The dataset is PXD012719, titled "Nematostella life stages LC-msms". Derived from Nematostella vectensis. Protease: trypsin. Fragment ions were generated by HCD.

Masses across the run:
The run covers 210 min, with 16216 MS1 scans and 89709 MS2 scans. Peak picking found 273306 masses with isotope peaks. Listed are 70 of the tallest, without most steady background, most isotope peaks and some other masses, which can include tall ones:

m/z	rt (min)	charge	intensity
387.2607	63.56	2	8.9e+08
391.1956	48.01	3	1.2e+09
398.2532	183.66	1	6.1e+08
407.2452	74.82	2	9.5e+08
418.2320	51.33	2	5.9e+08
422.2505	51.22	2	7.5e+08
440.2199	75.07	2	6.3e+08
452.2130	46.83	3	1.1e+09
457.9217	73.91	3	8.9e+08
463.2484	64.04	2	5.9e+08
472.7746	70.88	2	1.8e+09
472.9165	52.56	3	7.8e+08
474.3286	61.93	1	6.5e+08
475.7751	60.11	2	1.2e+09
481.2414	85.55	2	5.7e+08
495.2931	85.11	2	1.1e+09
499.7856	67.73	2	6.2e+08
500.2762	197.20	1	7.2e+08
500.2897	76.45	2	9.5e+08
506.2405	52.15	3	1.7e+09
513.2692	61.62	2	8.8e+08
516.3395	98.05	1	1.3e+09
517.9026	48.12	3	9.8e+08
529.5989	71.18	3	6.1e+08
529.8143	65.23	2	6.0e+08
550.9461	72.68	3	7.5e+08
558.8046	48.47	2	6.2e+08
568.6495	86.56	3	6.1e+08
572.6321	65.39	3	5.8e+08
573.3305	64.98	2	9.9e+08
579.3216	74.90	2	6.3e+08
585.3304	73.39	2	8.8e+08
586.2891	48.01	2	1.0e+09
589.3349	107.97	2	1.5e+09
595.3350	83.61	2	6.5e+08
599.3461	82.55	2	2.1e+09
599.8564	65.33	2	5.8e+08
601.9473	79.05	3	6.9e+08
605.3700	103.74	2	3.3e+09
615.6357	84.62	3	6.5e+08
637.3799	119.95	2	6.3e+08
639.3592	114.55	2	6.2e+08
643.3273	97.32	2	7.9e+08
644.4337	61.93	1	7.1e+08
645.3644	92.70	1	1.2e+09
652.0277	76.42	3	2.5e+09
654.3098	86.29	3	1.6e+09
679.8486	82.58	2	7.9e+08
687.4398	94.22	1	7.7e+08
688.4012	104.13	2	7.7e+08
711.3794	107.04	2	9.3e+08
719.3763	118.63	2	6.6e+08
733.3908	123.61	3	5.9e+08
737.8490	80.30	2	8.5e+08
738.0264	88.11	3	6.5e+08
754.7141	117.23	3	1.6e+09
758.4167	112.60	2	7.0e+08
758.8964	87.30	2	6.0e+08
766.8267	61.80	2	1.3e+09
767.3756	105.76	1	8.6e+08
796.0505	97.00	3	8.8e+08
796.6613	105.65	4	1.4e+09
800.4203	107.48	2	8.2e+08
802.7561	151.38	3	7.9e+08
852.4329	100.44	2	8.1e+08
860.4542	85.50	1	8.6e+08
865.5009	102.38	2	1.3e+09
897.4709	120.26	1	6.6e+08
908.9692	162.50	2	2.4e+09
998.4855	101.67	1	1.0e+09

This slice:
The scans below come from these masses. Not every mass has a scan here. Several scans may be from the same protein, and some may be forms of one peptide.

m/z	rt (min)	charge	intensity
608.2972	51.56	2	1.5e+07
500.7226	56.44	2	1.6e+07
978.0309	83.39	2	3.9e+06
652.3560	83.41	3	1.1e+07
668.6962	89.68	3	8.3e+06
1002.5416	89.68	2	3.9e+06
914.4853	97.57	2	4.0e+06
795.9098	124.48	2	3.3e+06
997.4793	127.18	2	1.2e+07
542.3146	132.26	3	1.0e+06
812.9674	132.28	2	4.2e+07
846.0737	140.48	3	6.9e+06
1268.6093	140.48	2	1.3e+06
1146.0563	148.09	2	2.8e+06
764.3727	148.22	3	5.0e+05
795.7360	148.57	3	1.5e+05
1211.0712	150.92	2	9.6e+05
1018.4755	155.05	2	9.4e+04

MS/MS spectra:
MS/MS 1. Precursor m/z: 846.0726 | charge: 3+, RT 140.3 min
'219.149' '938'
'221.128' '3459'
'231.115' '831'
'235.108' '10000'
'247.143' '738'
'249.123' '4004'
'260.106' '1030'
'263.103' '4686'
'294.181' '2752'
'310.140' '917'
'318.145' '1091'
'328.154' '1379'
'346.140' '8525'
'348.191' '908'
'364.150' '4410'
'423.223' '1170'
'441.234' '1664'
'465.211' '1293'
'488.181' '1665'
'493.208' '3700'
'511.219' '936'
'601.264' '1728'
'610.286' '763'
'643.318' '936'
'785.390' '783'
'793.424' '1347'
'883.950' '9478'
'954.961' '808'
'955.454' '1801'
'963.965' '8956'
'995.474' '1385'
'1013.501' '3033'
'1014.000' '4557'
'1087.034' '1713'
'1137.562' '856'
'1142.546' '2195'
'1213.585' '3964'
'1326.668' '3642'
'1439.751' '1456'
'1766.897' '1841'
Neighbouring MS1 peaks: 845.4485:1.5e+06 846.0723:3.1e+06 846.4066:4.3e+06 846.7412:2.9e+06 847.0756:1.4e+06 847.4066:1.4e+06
Marked peaks: 235.108 (a2); 883.950 (y15 2+); 963.965 (y16 2+); 346.140 (b3-H2O); 263.103 (b2); 1014.000 (y17 2+ isotope); 364.150 (b3); 249.123 (internal-FT); 1213.585 (y10); 493.208 (b4-H2O); 1326.668 (y11); 221.128 (internal-FT-CO); 1013.501 (y17 2+); 294.181 (y2); 1142.546 (y9); 1766.897 (y15); 955.454 (y16-NH3 2+); 1087.034 (y18 2+); 488.181 (internal-C(cam)PTE); 441.234 (internal-PTEI); 1439.751 (y12); 995.474 (y8); 793.424 (y6); 423.223 (y3); 260.106 (internal-VC(cam)); 219.149 (internal-FV-CO); 511.219 (b4); 348.191 (internal-TFV); 1137.562 (y19 2+); 954.961 (y16-H2O 2+); 610.286 (b5); 247.143 (internal-FV)
Proposed peptides:
- DFTFVC(cam)PTEIIAFSDRVDEFK	very high, 99%
From: thioredoxin-dependent peroxiredoxin (NEMVEDRAFT_v1g198315, A7RK73)

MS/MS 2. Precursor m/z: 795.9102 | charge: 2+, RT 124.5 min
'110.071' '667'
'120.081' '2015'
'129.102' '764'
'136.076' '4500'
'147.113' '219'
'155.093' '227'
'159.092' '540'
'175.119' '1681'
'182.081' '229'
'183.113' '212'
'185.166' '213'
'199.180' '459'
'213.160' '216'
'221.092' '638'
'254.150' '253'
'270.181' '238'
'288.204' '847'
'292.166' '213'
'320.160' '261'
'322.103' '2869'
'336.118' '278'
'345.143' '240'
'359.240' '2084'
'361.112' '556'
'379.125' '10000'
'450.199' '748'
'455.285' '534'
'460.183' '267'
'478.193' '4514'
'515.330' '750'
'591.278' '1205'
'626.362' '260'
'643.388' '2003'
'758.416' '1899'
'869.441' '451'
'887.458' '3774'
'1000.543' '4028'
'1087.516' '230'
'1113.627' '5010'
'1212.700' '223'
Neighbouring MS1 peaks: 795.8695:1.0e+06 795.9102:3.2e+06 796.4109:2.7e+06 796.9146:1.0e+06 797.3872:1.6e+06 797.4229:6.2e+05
Marked peaks: 379.125 (b3); 1113.627 (y10); 478.193 (b4); 136.076 (immonium Y); 1000.543 (y9); 887.458 (y8); 322.103 (b2); 359.240 (y3); 643.388 (y6); 758.416 (y7); 175.119 (y1); 591.278 (b5); 288.204 (y2); 515.330 (y5); 450.199 (a4); 221.092 (internal-YG); 361.112 (b3-H2O); 455.285 (internal-VLLE); 869.441 (y8-H2O); 460.183 (b4-H2O); 320.160 (internal-YGV); 626.362 (y6-NH3); 270.181 (internal-GVL); 1212.700 (y11); 213.160 (internal-VL); 185.166 (internal-VL-CO)
Proposed peptides:
- (carb)-DYGVLLEDQGVALR	high, 85%
From: thioredoxin-dependent peroxiredoxin (NEMVEDRAFT_v1g198315, A7RK73)

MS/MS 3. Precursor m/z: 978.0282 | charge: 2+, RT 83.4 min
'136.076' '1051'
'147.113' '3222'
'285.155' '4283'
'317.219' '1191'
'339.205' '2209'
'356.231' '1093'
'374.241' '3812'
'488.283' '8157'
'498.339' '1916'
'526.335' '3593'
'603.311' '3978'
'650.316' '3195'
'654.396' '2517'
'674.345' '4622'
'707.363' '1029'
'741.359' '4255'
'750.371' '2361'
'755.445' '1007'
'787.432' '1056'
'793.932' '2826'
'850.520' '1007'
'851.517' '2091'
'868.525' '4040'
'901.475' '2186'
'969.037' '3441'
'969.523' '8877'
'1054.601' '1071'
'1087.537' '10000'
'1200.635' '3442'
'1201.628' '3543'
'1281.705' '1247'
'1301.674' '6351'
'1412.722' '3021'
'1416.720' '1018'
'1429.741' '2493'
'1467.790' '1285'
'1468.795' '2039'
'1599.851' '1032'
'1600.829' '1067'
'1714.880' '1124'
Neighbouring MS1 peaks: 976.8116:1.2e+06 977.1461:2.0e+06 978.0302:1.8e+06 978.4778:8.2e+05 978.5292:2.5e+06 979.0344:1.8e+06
Marked peaks: 1087.537 (y11); 969.523 (p-NH3 2+); 488.283 (y5); 1301.674 (y13); 674.345 (y7); 285.155 (internal-LNG); 868.525 (b8); 603.311 (y6); 374.241 (y4); 526.335 (b5); 1201.628 (y12 isotope); 1200.635 (y12); 969.037 (p-H2O 2+); 147.113 (y1); 1412.722 (y14-NH3); 654.396 (b6); 1429.741 (y14); 339.205 (b3-NH3); 901.475 (y9); 1468.795 (b14 isotope); 498.339 (a5); 1467.790 (b14); 1281.705 (b12); 317.219 (y3); 356.231 (b3); 1054.601 (b10); 787.432 (y8); 1599.851 (y16); 755.445 (b7); 850.520 (b8-H2O)
Proposed peptides:
- KLNGLQTLGENIADNGGIK	very high, 99%
From: Endothelin-converting enzyme 1 (NEMVEDRAFT_v1g172129, A7SMH5)

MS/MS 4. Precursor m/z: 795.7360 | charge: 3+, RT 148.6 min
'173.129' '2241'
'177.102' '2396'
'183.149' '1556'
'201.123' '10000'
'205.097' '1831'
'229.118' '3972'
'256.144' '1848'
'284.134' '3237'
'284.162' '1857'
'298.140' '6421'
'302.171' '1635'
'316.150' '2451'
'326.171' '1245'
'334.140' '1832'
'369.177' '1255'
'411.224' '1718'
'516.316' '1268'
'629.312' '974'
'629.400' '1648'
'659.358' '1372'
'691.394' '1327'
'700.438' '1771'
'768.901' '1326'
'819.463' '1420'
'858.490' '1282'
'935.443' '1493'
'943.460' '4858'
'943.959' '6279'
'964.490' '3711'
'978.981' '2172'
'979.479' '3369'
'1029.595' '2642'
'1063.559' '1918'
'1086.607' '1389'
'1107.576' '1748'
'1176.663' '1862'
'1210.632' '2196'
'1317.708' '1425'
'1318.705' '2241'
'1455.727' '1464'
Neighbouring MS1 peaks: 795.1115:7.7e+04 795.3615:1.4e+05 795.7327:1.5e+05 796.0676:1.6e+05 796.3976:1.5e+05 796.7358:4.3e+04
Marked peaks: 201.123 (a2); 298.140 (b3-H2O); 943.959 (y16 2+ isotope); 943.460 (y16 2+); 229.118 (b2); 964.490 (y9); 979.479 (y17 2+ isotope); 316.150 (b3); 1210.632 (y11); 978.981 (y17 2+); 1063.559 (y10); 411.224 (b4-H2O); 1455.727 (y13); 691.394 (y6)
Proposed peptides:
- DLSIAPWFNMFVGTDLKDSTK	high, 90%
From: Endothelin-converting enzyme 1 (NEMVEDRAFT_v1g172129, A7SMH5)

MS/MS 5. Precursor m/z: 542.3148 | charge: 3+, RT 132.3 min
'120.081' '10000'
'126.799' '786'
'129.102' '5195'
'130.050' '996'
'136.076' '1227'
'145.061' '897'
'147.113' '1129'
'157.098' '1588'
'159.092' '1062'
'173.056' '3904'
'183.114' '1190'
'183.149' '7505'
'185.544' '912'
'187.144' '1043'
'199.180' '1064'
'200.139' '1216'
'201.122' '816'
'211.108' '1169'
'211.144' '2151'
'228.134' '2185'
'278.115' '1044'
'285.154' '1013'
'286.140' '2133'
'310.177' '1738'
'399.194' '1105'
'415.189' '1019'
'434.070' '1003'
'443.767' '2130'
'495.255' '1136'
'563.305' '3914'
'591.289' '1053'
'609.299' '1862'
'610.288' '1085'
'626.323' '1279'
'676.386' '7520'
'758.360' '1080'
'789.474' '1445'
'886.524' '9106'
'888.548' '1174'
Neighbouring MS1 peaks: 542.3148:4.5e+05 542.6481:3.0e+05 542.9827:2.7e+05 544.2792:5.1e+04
Marked peaks: 886.524 (y8); 676.386 (y6); 129.102 (y1-H2O); 563.305 (y5); 228.134 (b3); 443.767 (y8 2+); 609.299 (b7-NH3); 789.474 (y7); 626.323 (b7); 200.139 (a3); 495.255 (b6-NH3); 147.113 (y1); 399.194 (b5); 285.154 (b4)
Proposed peptides:
- GGIGNINIPILSDLTK	very high, 99%
From: thioredoxin-dependent peroxiredoxin (NEMVEDRAFT_v1g198315, A7RK73)

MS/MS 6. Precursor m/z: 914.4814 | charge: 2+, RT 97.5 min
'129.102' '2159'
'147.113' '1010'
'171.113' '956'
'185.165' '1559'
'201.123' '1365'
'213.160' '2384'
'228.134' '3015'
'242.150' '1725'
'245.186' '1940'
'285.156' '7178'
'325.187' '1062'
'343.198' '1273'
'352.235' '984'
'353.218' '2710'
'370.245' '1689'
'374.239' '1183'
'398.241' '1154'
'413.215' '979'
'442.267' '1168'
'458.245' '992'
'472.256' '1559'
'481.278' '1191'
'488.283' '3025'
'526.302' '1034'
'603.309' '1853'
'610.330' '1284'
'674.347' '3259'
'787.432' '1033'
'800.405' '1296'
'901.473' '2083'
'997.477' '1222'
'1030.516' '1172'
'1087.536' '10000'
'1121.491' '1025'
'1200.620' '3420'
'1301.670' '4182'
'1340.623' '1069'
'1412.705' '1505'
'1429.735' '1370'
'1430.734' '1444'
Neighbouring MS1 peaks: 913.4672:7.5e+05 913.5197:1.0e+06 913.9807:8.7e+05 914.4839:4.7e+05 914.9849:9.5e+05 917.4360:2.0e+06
Marked peaks: 1087.536 (y11); 285.156 (b3); 1301.670 (y13); 1200.620 (y12); 674.347 (y7); 488.283 (y5); 228.134 (b2); 129.102 (y1-H2O); 901.473 (y9); 603.309 (y6); 242.150 (internal-LQ); 370.245 (a4); 1412.705 (y14-NH3); 1430.734 (y14 isotope); 1429.735 (y14); 343.198 (internal-LQT); 374.239 (y4); 1030.516 (y10); 398.241 (b4); 325.187 (internal-LQT-H2O); 526.302 (b5); 787.432 (y8); 147.113 (y1); 413.215 (internal-NGLQ); 171.113 (internal-GL)
Proposed peptides:
- LNGLQTLGENIADNGGIK isolated at M+1	very high, 99%
From: Endothelin-converting enzyme 1 (NEMVEDRAFT_v1g172129, A7SMH5)

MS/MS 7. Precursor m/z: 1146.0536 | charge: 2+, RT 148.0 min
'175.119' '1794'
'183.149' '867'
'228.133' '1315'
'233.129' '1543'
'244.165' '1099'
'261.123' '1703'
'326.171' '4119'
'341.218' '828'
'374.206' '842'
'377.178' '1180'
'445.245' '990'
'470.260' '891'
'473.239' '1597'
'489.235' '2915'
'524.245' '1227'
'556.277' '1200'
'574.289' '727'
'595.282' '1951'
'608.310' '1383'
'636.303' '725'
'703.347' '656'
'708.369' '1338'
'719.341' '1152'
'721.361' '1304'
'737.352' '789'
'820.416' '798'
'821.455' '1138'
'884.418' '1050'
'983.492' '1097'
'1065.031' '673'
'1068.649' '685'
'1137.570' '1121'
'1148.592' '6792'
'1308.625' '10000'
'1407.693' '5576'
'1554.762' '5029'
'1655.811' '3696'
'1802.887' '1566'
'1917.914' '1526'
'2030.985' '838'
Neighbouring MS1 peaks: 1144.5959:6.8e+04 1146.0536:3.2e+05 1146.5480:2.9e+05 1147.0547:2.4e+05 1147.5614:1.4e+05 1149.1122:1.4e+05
Marked peaks: 1308.625 (y11); 1148.592 (y10); 1407.693 (y12); 1554.762 (y13); 326.171 (internal-PLD); 1655.811 (y14); 489.235 (b4); 595.282 (y5); 175.119 (y1); 261.123 (b2); 473.239 (internal-PLDF); 1802.887 (y15); 233.129 (a2); 1917.914 (y16); 608.310 (a5); 708.369 (y6); 524.245 (y4); 377.178 (y3); 719.341 (b6-H2O); 821.455 (y7); 983.492 (b8); 884.418 (b7); 374.206 (b3); 2030.985 (y17); 737.352 (b6); 574.289 (internal-PLDFT); 636.303 (b5)
Proposed peptides:
- YPLDFTFVC(cam)PTEIIAFSDR	very high, 99%
From: thioredoxin-dependent peroxiredoxin (NEMVEDRAFT_v1g198315, A7RK73)

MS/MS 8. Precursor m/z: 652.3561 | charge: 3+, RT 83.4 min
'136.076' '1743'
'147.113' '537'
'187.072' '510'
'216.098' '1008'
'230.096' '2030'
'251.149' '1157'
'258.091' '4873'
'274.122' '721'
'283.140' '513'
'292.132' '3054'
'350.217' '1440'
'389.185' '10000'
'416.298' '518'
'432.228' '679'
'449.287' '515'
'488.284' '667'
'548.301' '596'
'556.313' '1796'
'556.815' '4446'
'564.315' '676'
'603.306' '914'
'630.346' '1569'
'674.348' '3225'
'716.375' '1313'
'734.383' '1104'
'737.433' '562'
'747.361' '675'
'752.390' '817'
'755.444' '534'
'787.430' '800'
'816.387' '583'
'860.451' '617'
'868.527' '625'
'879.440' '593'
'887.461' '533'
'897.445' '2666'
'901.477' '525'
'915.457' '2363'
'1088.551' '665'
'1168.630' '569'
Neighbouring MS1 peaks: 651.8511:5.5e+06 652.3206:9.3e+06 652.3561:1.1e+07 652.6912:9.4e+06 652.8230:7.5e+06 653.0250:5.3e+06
The same neutral mass as scan 3, at another charge and at about the same time. The peaks in common include that scan's b7, b8, y1, y5, y6, y7, y8 and y9.
Marked peaks: 674.348 (y7); 734.383 (b14 2+); 603.306 (y6); 787.430 (y8); 488.284 (y5); 868.527 (b8); 1168.630 (b11); 737.433 (b7-H2O); 147.113 (y1); 755.444 (b7); 901.477 (y9)
Proposed peptides:
- KLNGLQTLGENIADNGGIK	high, 90%
From: Endothelin-converting enzyme 1 (NEMVEDRAFT_v1g172129, A7SMH5)

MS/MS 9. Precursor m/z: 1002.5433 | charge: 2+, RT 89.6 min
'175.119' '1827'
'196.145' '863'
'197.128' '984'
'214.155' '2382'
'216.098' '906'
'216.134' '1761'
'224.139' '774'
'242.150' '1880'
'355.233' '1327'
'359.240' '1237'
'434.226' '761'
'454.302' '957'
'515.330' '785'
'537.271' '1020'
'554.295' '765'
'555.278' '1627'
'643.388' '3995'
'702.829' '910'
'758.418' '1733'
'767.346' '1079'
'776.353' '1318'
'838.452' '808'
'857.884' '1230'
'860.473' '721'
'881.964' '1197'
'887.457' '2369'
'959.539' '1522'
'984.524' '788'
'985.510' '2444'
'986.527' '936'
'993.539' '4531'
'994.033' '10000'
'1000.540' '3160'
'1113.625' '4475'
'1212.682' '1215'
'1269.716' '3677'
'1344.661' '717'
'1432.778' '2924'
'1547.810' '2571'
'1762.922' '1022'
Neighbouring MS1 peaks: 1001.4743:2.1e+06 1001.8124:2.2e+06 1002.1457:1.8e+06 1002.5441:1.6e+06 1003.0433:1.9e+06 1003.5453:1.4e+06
Compared with scan 2, this peptide measures about 413.27 Da heavier. The peaks in common include that scan's y1, y3, y5, y6, y7, y8, y9 and y10.
Marked peaks: 994.033 (p-NH3 2+); 993.539 (p-H2O 2+); 1113.625 (y10); 643.388 (y6); 1269.716 (y12); 1000.540 (y9); 1432.778 (y13); 1547.810 (y14); 214.155 (a2); 887.457 (y8); 242.150 (b2); 175.119 (y1); 216.134 (internal-SK); 758.418 (y7); 555.278 (b5-NH3); 359.240 (y3); 881.964 (y16 2+); 1762.922 (y16); 986.527 (b9-H2O); 838.452 (y15 2+); 515.330 (y5); 224.139 (b2-H2O); 554.295 (b5-H2O); 1344.661 (b12-NH3)
Proposed peptides:
- QISKDYGVLLEDQGVALR	very high, 99%
From: thioredoxin-dependent peroxiredoxin (NEMVEDRAFT_v1g198315, A7RK73)

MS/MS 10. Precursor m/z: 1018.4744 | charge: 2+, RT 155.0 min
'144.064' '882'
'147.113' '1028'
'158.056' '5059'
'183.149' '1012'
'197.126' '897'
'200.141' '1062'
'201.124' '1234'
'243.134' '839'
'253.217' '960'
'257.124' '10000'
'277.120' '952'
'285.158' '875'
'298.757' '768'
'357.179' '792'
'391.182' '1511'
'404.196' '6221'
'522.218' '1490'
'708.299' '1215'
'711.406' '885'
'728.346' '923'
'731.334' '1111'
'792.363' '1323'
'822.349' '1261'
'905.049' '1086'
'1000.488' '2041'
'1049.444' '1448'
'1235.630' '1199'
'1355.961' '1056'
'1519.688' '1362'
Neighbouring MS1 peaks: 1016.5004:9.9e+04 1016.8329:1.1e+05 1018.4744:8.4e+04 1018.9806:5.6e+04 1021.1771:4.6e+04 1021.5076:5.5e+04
Marked peaks: 257.124 (b2); 404.196 (b3); 158.056 (b1); 391.182 (y3); 522.218 (y4); 1519.688 (y12); 822.349 (y6); 708.299 (y5); 147.113 (y1); 728.346 (b6-H2O)
Proposed peptides:
- (carb)-NVFIDNLQNLNWMDEK	high, 90%
From: Endothelin-converting enzyme 1 (NEMVEDRAFT_v1g172129, A7SMH5)

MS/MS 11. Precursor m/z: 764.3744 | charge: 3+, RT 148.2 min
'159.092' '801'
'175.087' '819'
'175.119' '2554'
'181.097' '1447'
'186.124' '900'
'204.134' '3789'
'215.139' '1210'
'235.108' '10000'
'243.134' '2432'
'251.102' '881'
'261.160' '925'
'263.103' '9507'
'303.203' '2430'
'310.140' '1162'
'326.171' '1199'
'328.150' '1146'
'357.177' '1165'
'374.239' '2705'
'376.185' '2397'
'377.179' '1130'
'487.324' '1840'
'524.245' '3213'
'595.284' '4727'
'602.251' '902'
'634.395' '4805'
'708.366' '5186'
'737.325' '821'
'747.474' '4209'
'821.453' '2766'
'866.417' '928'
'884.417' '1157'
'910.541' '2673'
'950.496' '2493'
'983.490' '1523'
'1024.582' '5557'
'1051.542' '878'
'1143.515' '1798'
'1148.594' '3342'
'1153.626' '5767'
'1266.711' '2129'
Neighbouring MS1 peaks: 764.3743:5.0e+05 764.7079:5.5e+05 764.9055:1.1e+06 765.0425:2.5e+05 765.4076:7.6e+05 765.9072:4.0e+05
Same neutral mass as scan 7, at another charge and at about the same time. Shared peaks include that scan's b8, y1, y3, y4, y5, y6, y7 and y10.
Marked peaks: 708.366 (y6); 595.284 (y5); 1148.594 (y10); 524.245 (y4); 821.453 (y7); 175.119 (y1); 950.496 (y8); 376.185 (internal-LDF); 1143.515 (b9); 983.490 (b8); 326.171 (internal-PLD); 310.140 (internal-PTE-H2O); 884.417 (b7); 328.150 (internal-PTE); 377.179 (y3); 866.417 (b7-H2O); 1051.542 (y9)
Proposed peptides:
- YPLDFTFVC(cam)PTEIIAFSDR	very high, 99%
From: thioredoxin-dependent peroxiredoxin (NEMVEDRAFT_v1g198315, A7RK73)

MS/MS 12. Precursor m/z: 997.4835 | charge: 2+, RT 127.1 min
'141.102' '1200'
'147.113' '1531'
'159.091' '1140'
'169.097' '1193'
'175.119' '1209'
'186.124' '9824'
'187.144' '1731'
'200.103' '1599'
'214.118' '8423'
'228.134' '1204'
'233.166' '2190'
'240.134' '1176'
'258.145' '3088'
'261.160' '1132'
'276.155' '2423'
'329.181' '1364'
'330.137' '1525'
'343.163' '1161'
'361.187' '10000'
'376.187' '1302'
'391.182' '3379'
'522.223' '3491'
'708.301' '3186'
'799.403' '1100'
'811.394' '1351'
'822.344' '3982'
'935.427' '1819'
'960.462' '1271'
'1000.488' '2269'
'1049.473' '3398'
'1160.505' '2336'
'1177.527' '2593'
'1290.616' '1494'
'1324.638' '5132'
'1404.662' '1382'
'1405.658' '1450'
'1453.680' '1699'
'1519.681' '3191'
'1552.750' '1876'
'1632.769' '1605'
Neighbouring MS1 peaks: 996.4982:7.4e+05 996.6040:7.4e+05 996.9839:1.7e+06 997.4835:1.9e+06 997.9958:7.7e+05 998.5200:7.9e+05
Marked peaks: 361.187 (b3); 186.124 (a2); 214.118 (b2); 822.344 (y6); 522.223 (y4); 1049.473 (y8); 391.182 (y3); 1519.681 (y12); 708.301 (y5); 258.145 (y2-H2O); 1177.527 (y9); 276.155 (y2); 1160.505 (y9-NH3); 233.166 (internal-FI-CO); 935.427 (y7); 1632.769 (y13); 147.113 (y1); 1290.616 (y10); 1405.658 (y11 isotope); 1404.662 (y11); 376.187 (internal-FID); 228.134 (internal-NL); 343.163 (internal-IDN); 159.091 (immonium W); 261.160 (internal-FI); 799.403 (b7-NH3)
Proposed peptides:
- NVFIDNLQNLNWMDEK isolated at M+1	very high, 99%
From: Endothelin-converting enzyme 1 (NEMVEDRAFT_v1g172129, A7SMH5)

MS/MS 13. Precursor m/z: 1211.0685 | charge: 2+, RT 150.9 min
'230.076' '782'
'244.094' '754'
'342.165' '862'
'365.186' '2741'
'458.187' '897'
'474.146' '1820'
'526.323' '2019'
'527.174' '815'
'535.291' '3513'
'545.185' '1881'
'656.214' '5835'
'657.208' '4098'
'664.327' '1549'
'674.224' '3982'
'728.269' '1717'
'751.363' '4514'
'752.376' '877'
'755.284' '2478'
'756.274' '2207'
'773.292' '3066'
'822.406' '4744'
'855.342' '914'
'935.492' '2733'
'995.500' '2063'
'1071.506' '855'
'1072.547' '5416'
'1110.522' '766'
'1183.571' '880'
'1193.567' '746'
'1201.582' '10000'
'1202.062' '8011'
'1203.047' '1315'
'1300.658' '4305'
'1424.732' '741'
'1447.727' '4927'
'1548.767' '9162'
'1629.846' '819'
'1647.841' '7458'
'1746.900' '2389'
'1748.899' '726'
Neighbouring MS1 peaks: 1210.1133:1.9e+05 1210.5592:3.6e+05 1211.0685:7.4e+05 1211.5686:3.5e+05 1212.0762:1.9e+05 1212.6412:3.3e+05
Marked peaks: 1201.582 (y11); 1548.767 (y14); 1202.062 (p-NH3 2+); 1647.841 (y15); 656.214 (b6-H2O); 1072.547 (y10); 1447.727 (y13); 822.406 (y8); 751.363 (y7); 1300.658 (y12); 657.208 (b6-NH3); 674.224 (b6); 535.291 (y5); 773.292 (b7); 365.186 (y3); 935.492 (y9); 755.284 (b7-H2O); 1746.900 (y16); 756.274 (b7-NH3); 995.500 (y18 2+); 545.185 (b5); 474.146 (internal-DDNE); 664.327 (y6); 855.342 (b8-NH3); 458.187 (internal-DNEV); 1183.571 (y11-H2O); 1629.846 (y15-H2O); 527.174 (b5-H2O); 230.076 (internal-DN); 1110.522 (y20 2+); 244.094 (internal-NE)
Proposed peptides:
- EADDNEVVTFVEHLASEGLSMK isolated at M+1	very high, 99%
From: Cytochrome P450 (NEMVEDRAFT_v1g202906, A7RVW5)

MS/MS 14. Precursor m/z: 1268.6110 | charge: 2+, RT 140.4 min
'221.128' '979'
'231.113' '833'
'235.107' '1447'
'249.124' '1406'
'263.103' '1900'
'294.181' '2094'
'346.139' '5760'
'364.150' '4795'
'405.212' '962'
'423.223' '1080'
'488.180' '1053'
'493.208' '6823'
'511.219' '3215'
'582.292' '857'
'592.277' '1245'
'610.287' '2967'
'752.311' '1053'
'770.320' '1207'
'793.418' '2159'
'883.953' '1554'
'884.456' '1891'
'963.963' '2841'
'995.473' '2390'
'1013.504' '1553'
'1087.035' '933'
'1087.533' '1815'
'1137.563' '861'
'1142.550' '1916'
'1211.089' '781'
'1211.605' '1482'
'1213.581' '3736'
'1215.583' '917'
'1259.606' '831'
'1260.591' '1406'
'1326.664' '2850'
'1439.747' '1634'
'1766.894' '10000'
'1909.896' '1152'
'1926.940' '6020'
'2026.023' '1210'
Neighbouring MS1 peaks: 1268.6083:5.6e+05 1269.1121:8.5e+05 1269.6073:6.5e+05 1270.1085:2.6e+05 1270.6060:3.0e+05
Same neutral mass as scan 1, at another charge and at about the same time. Shared peaks include that scan's y11, y12, y15, y15 2+, y16 2+, y17 2+, y18 2+ and y19 2+.
Marked peaks: 1766.894 (y15); 493.208 (b4-H2O); 1926.940 (y16); 346.139 (b3-H2O); 364.150 (b3); 1213.581 (y10); 511.219 (b4); 610.287 (b5); 1326.664 (y11); 963.963 (y16 2+); 995.473 (y8); 793.418 (y6); 294.181 (y2); 1142.550 (y9); 263.103 (b2); 884.456 (y15 2+ isotope); 1087.533 (y18 2+ isotope); 1439.747 (y12); 883.953 (y15 2+); 1013.504 (y17 2+); 235.107 (a2); 249.124 (internal-FT); 592.277 (b5-H2O); 2026.023 (y17); 770.320 (b6); 1909.896 (y16-NH3); 423.223 (y3); 488.180 (internal-C(cam)PTE); 752.311 (b6-H2O); 221.128 (internal-FT-CO); 405.212 (y3-H2O); 1087.035 (y18 2+); 1137.563 (y19 2+); 582.292 (a5); 231.113 (internal-FT-H2O); 1259.606 (p-H2O 2+); 1211.089 (y20 2+)
Proposed peptides:
- DFTFVC(cam)PTEIIAFSDRVDEFK	very high, 99%
From: thioredoxin-dependent peroxiredoxin (NEMVEDRAFT_v1g198315, A7RK73)

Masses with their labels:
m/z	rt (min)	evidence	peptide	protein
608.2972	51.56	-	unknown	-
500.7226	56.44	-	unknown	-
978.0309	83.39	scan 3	KLNGLQTLGENIADNGGIK	Endothelin-converting enzyme 1 (A7SMH5)
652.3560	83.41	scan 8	KLNGLQTLGENIADNGGIK	Endothelin-converting enzyme 1 (A7SMH5)
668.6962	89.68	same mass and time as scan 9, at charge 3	QISKDYGVLLEDQGVALR	thioredoxin-dependent peroxiredoxin (A7RK73)
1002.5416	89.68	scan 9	QISKDYGVLLEDQGVALR	thioredoxin-dependent peroxiredoxin (A7RK73)
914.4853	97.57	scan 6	LNGLQTLGENIADNGGIK isolated at M+1	Endothelin-converting enzyme 1 (A7SMH5)
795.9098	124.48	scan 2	(carb)-DYGVLLEDQGVALR	thioredoxin-dependent peroxiredoxin (A7RK73)
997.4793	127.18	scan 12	NVFIDNLQNLNWMDEK isolated at M+1	Endothelin-converting enzyme 1 (A7SMH5)
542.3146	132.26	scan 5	GGIGNINIPILSDLTK	thioredoxin-dependent peroxiredoxin (A7RK73)
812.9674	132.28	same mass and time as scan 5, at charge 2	GGIGNINIPILSDLTK	thioredoxin-dependent peroxiredoxin (A7RK73)
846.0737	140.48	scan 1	DFTFVC(cam)PTEIIAFSDRVDEFK	thioredoxin-dependent peroxiredoxin (A7RK73)
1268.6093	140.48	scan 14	DFTFVC(cam)PTEIIAFSDRVDEFK	thioredoxin-dependent peroxiredoxin (A7RK73)
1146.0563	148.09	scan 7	YPLDFTFVC(cam)PTEIIAFSDR	thioredoxin-dependent peroxiredoxin (A7RK73)
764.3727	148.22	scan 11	YPLDFTFVC(cam)PTEIIAFSDR	thioredoxin-dependent peroxiredoxin (A7RK73)
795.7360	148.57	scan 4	DLSIAPWFNMFVGTDLKDSTK	Endothelin-converting enzyme 1 (A7SMH5)
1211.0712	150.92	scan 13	EADDNEVVTFVEHLASEGLSMK isolated at M+1	Cytochrome P450 (A7RVW5)
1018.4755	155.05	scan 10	(carb)-NVFIDNLQNLNWMDEK	Endothelin-converting enzyme 1 (A7SMH5)

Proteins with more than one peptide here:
- Scans 1, 2, 5, 7, 9, 11 and 14: 5 peptides of thioredoxin-dependent peroxiredoxin (NEMVEDRAFT_v1g198315, A7RK73). These scans cover residues 42-65 and 93-126 of its 196 residues.
- Scans 3, 4, 6, 8, 10 and 12: 4 peptides of Endothelin-converting enzyme 1 (NEMVEDRAFT_v1g172129, A7SMH5). These scans cover residues 126-146, 372-387 and 557-575 of its 672 residues.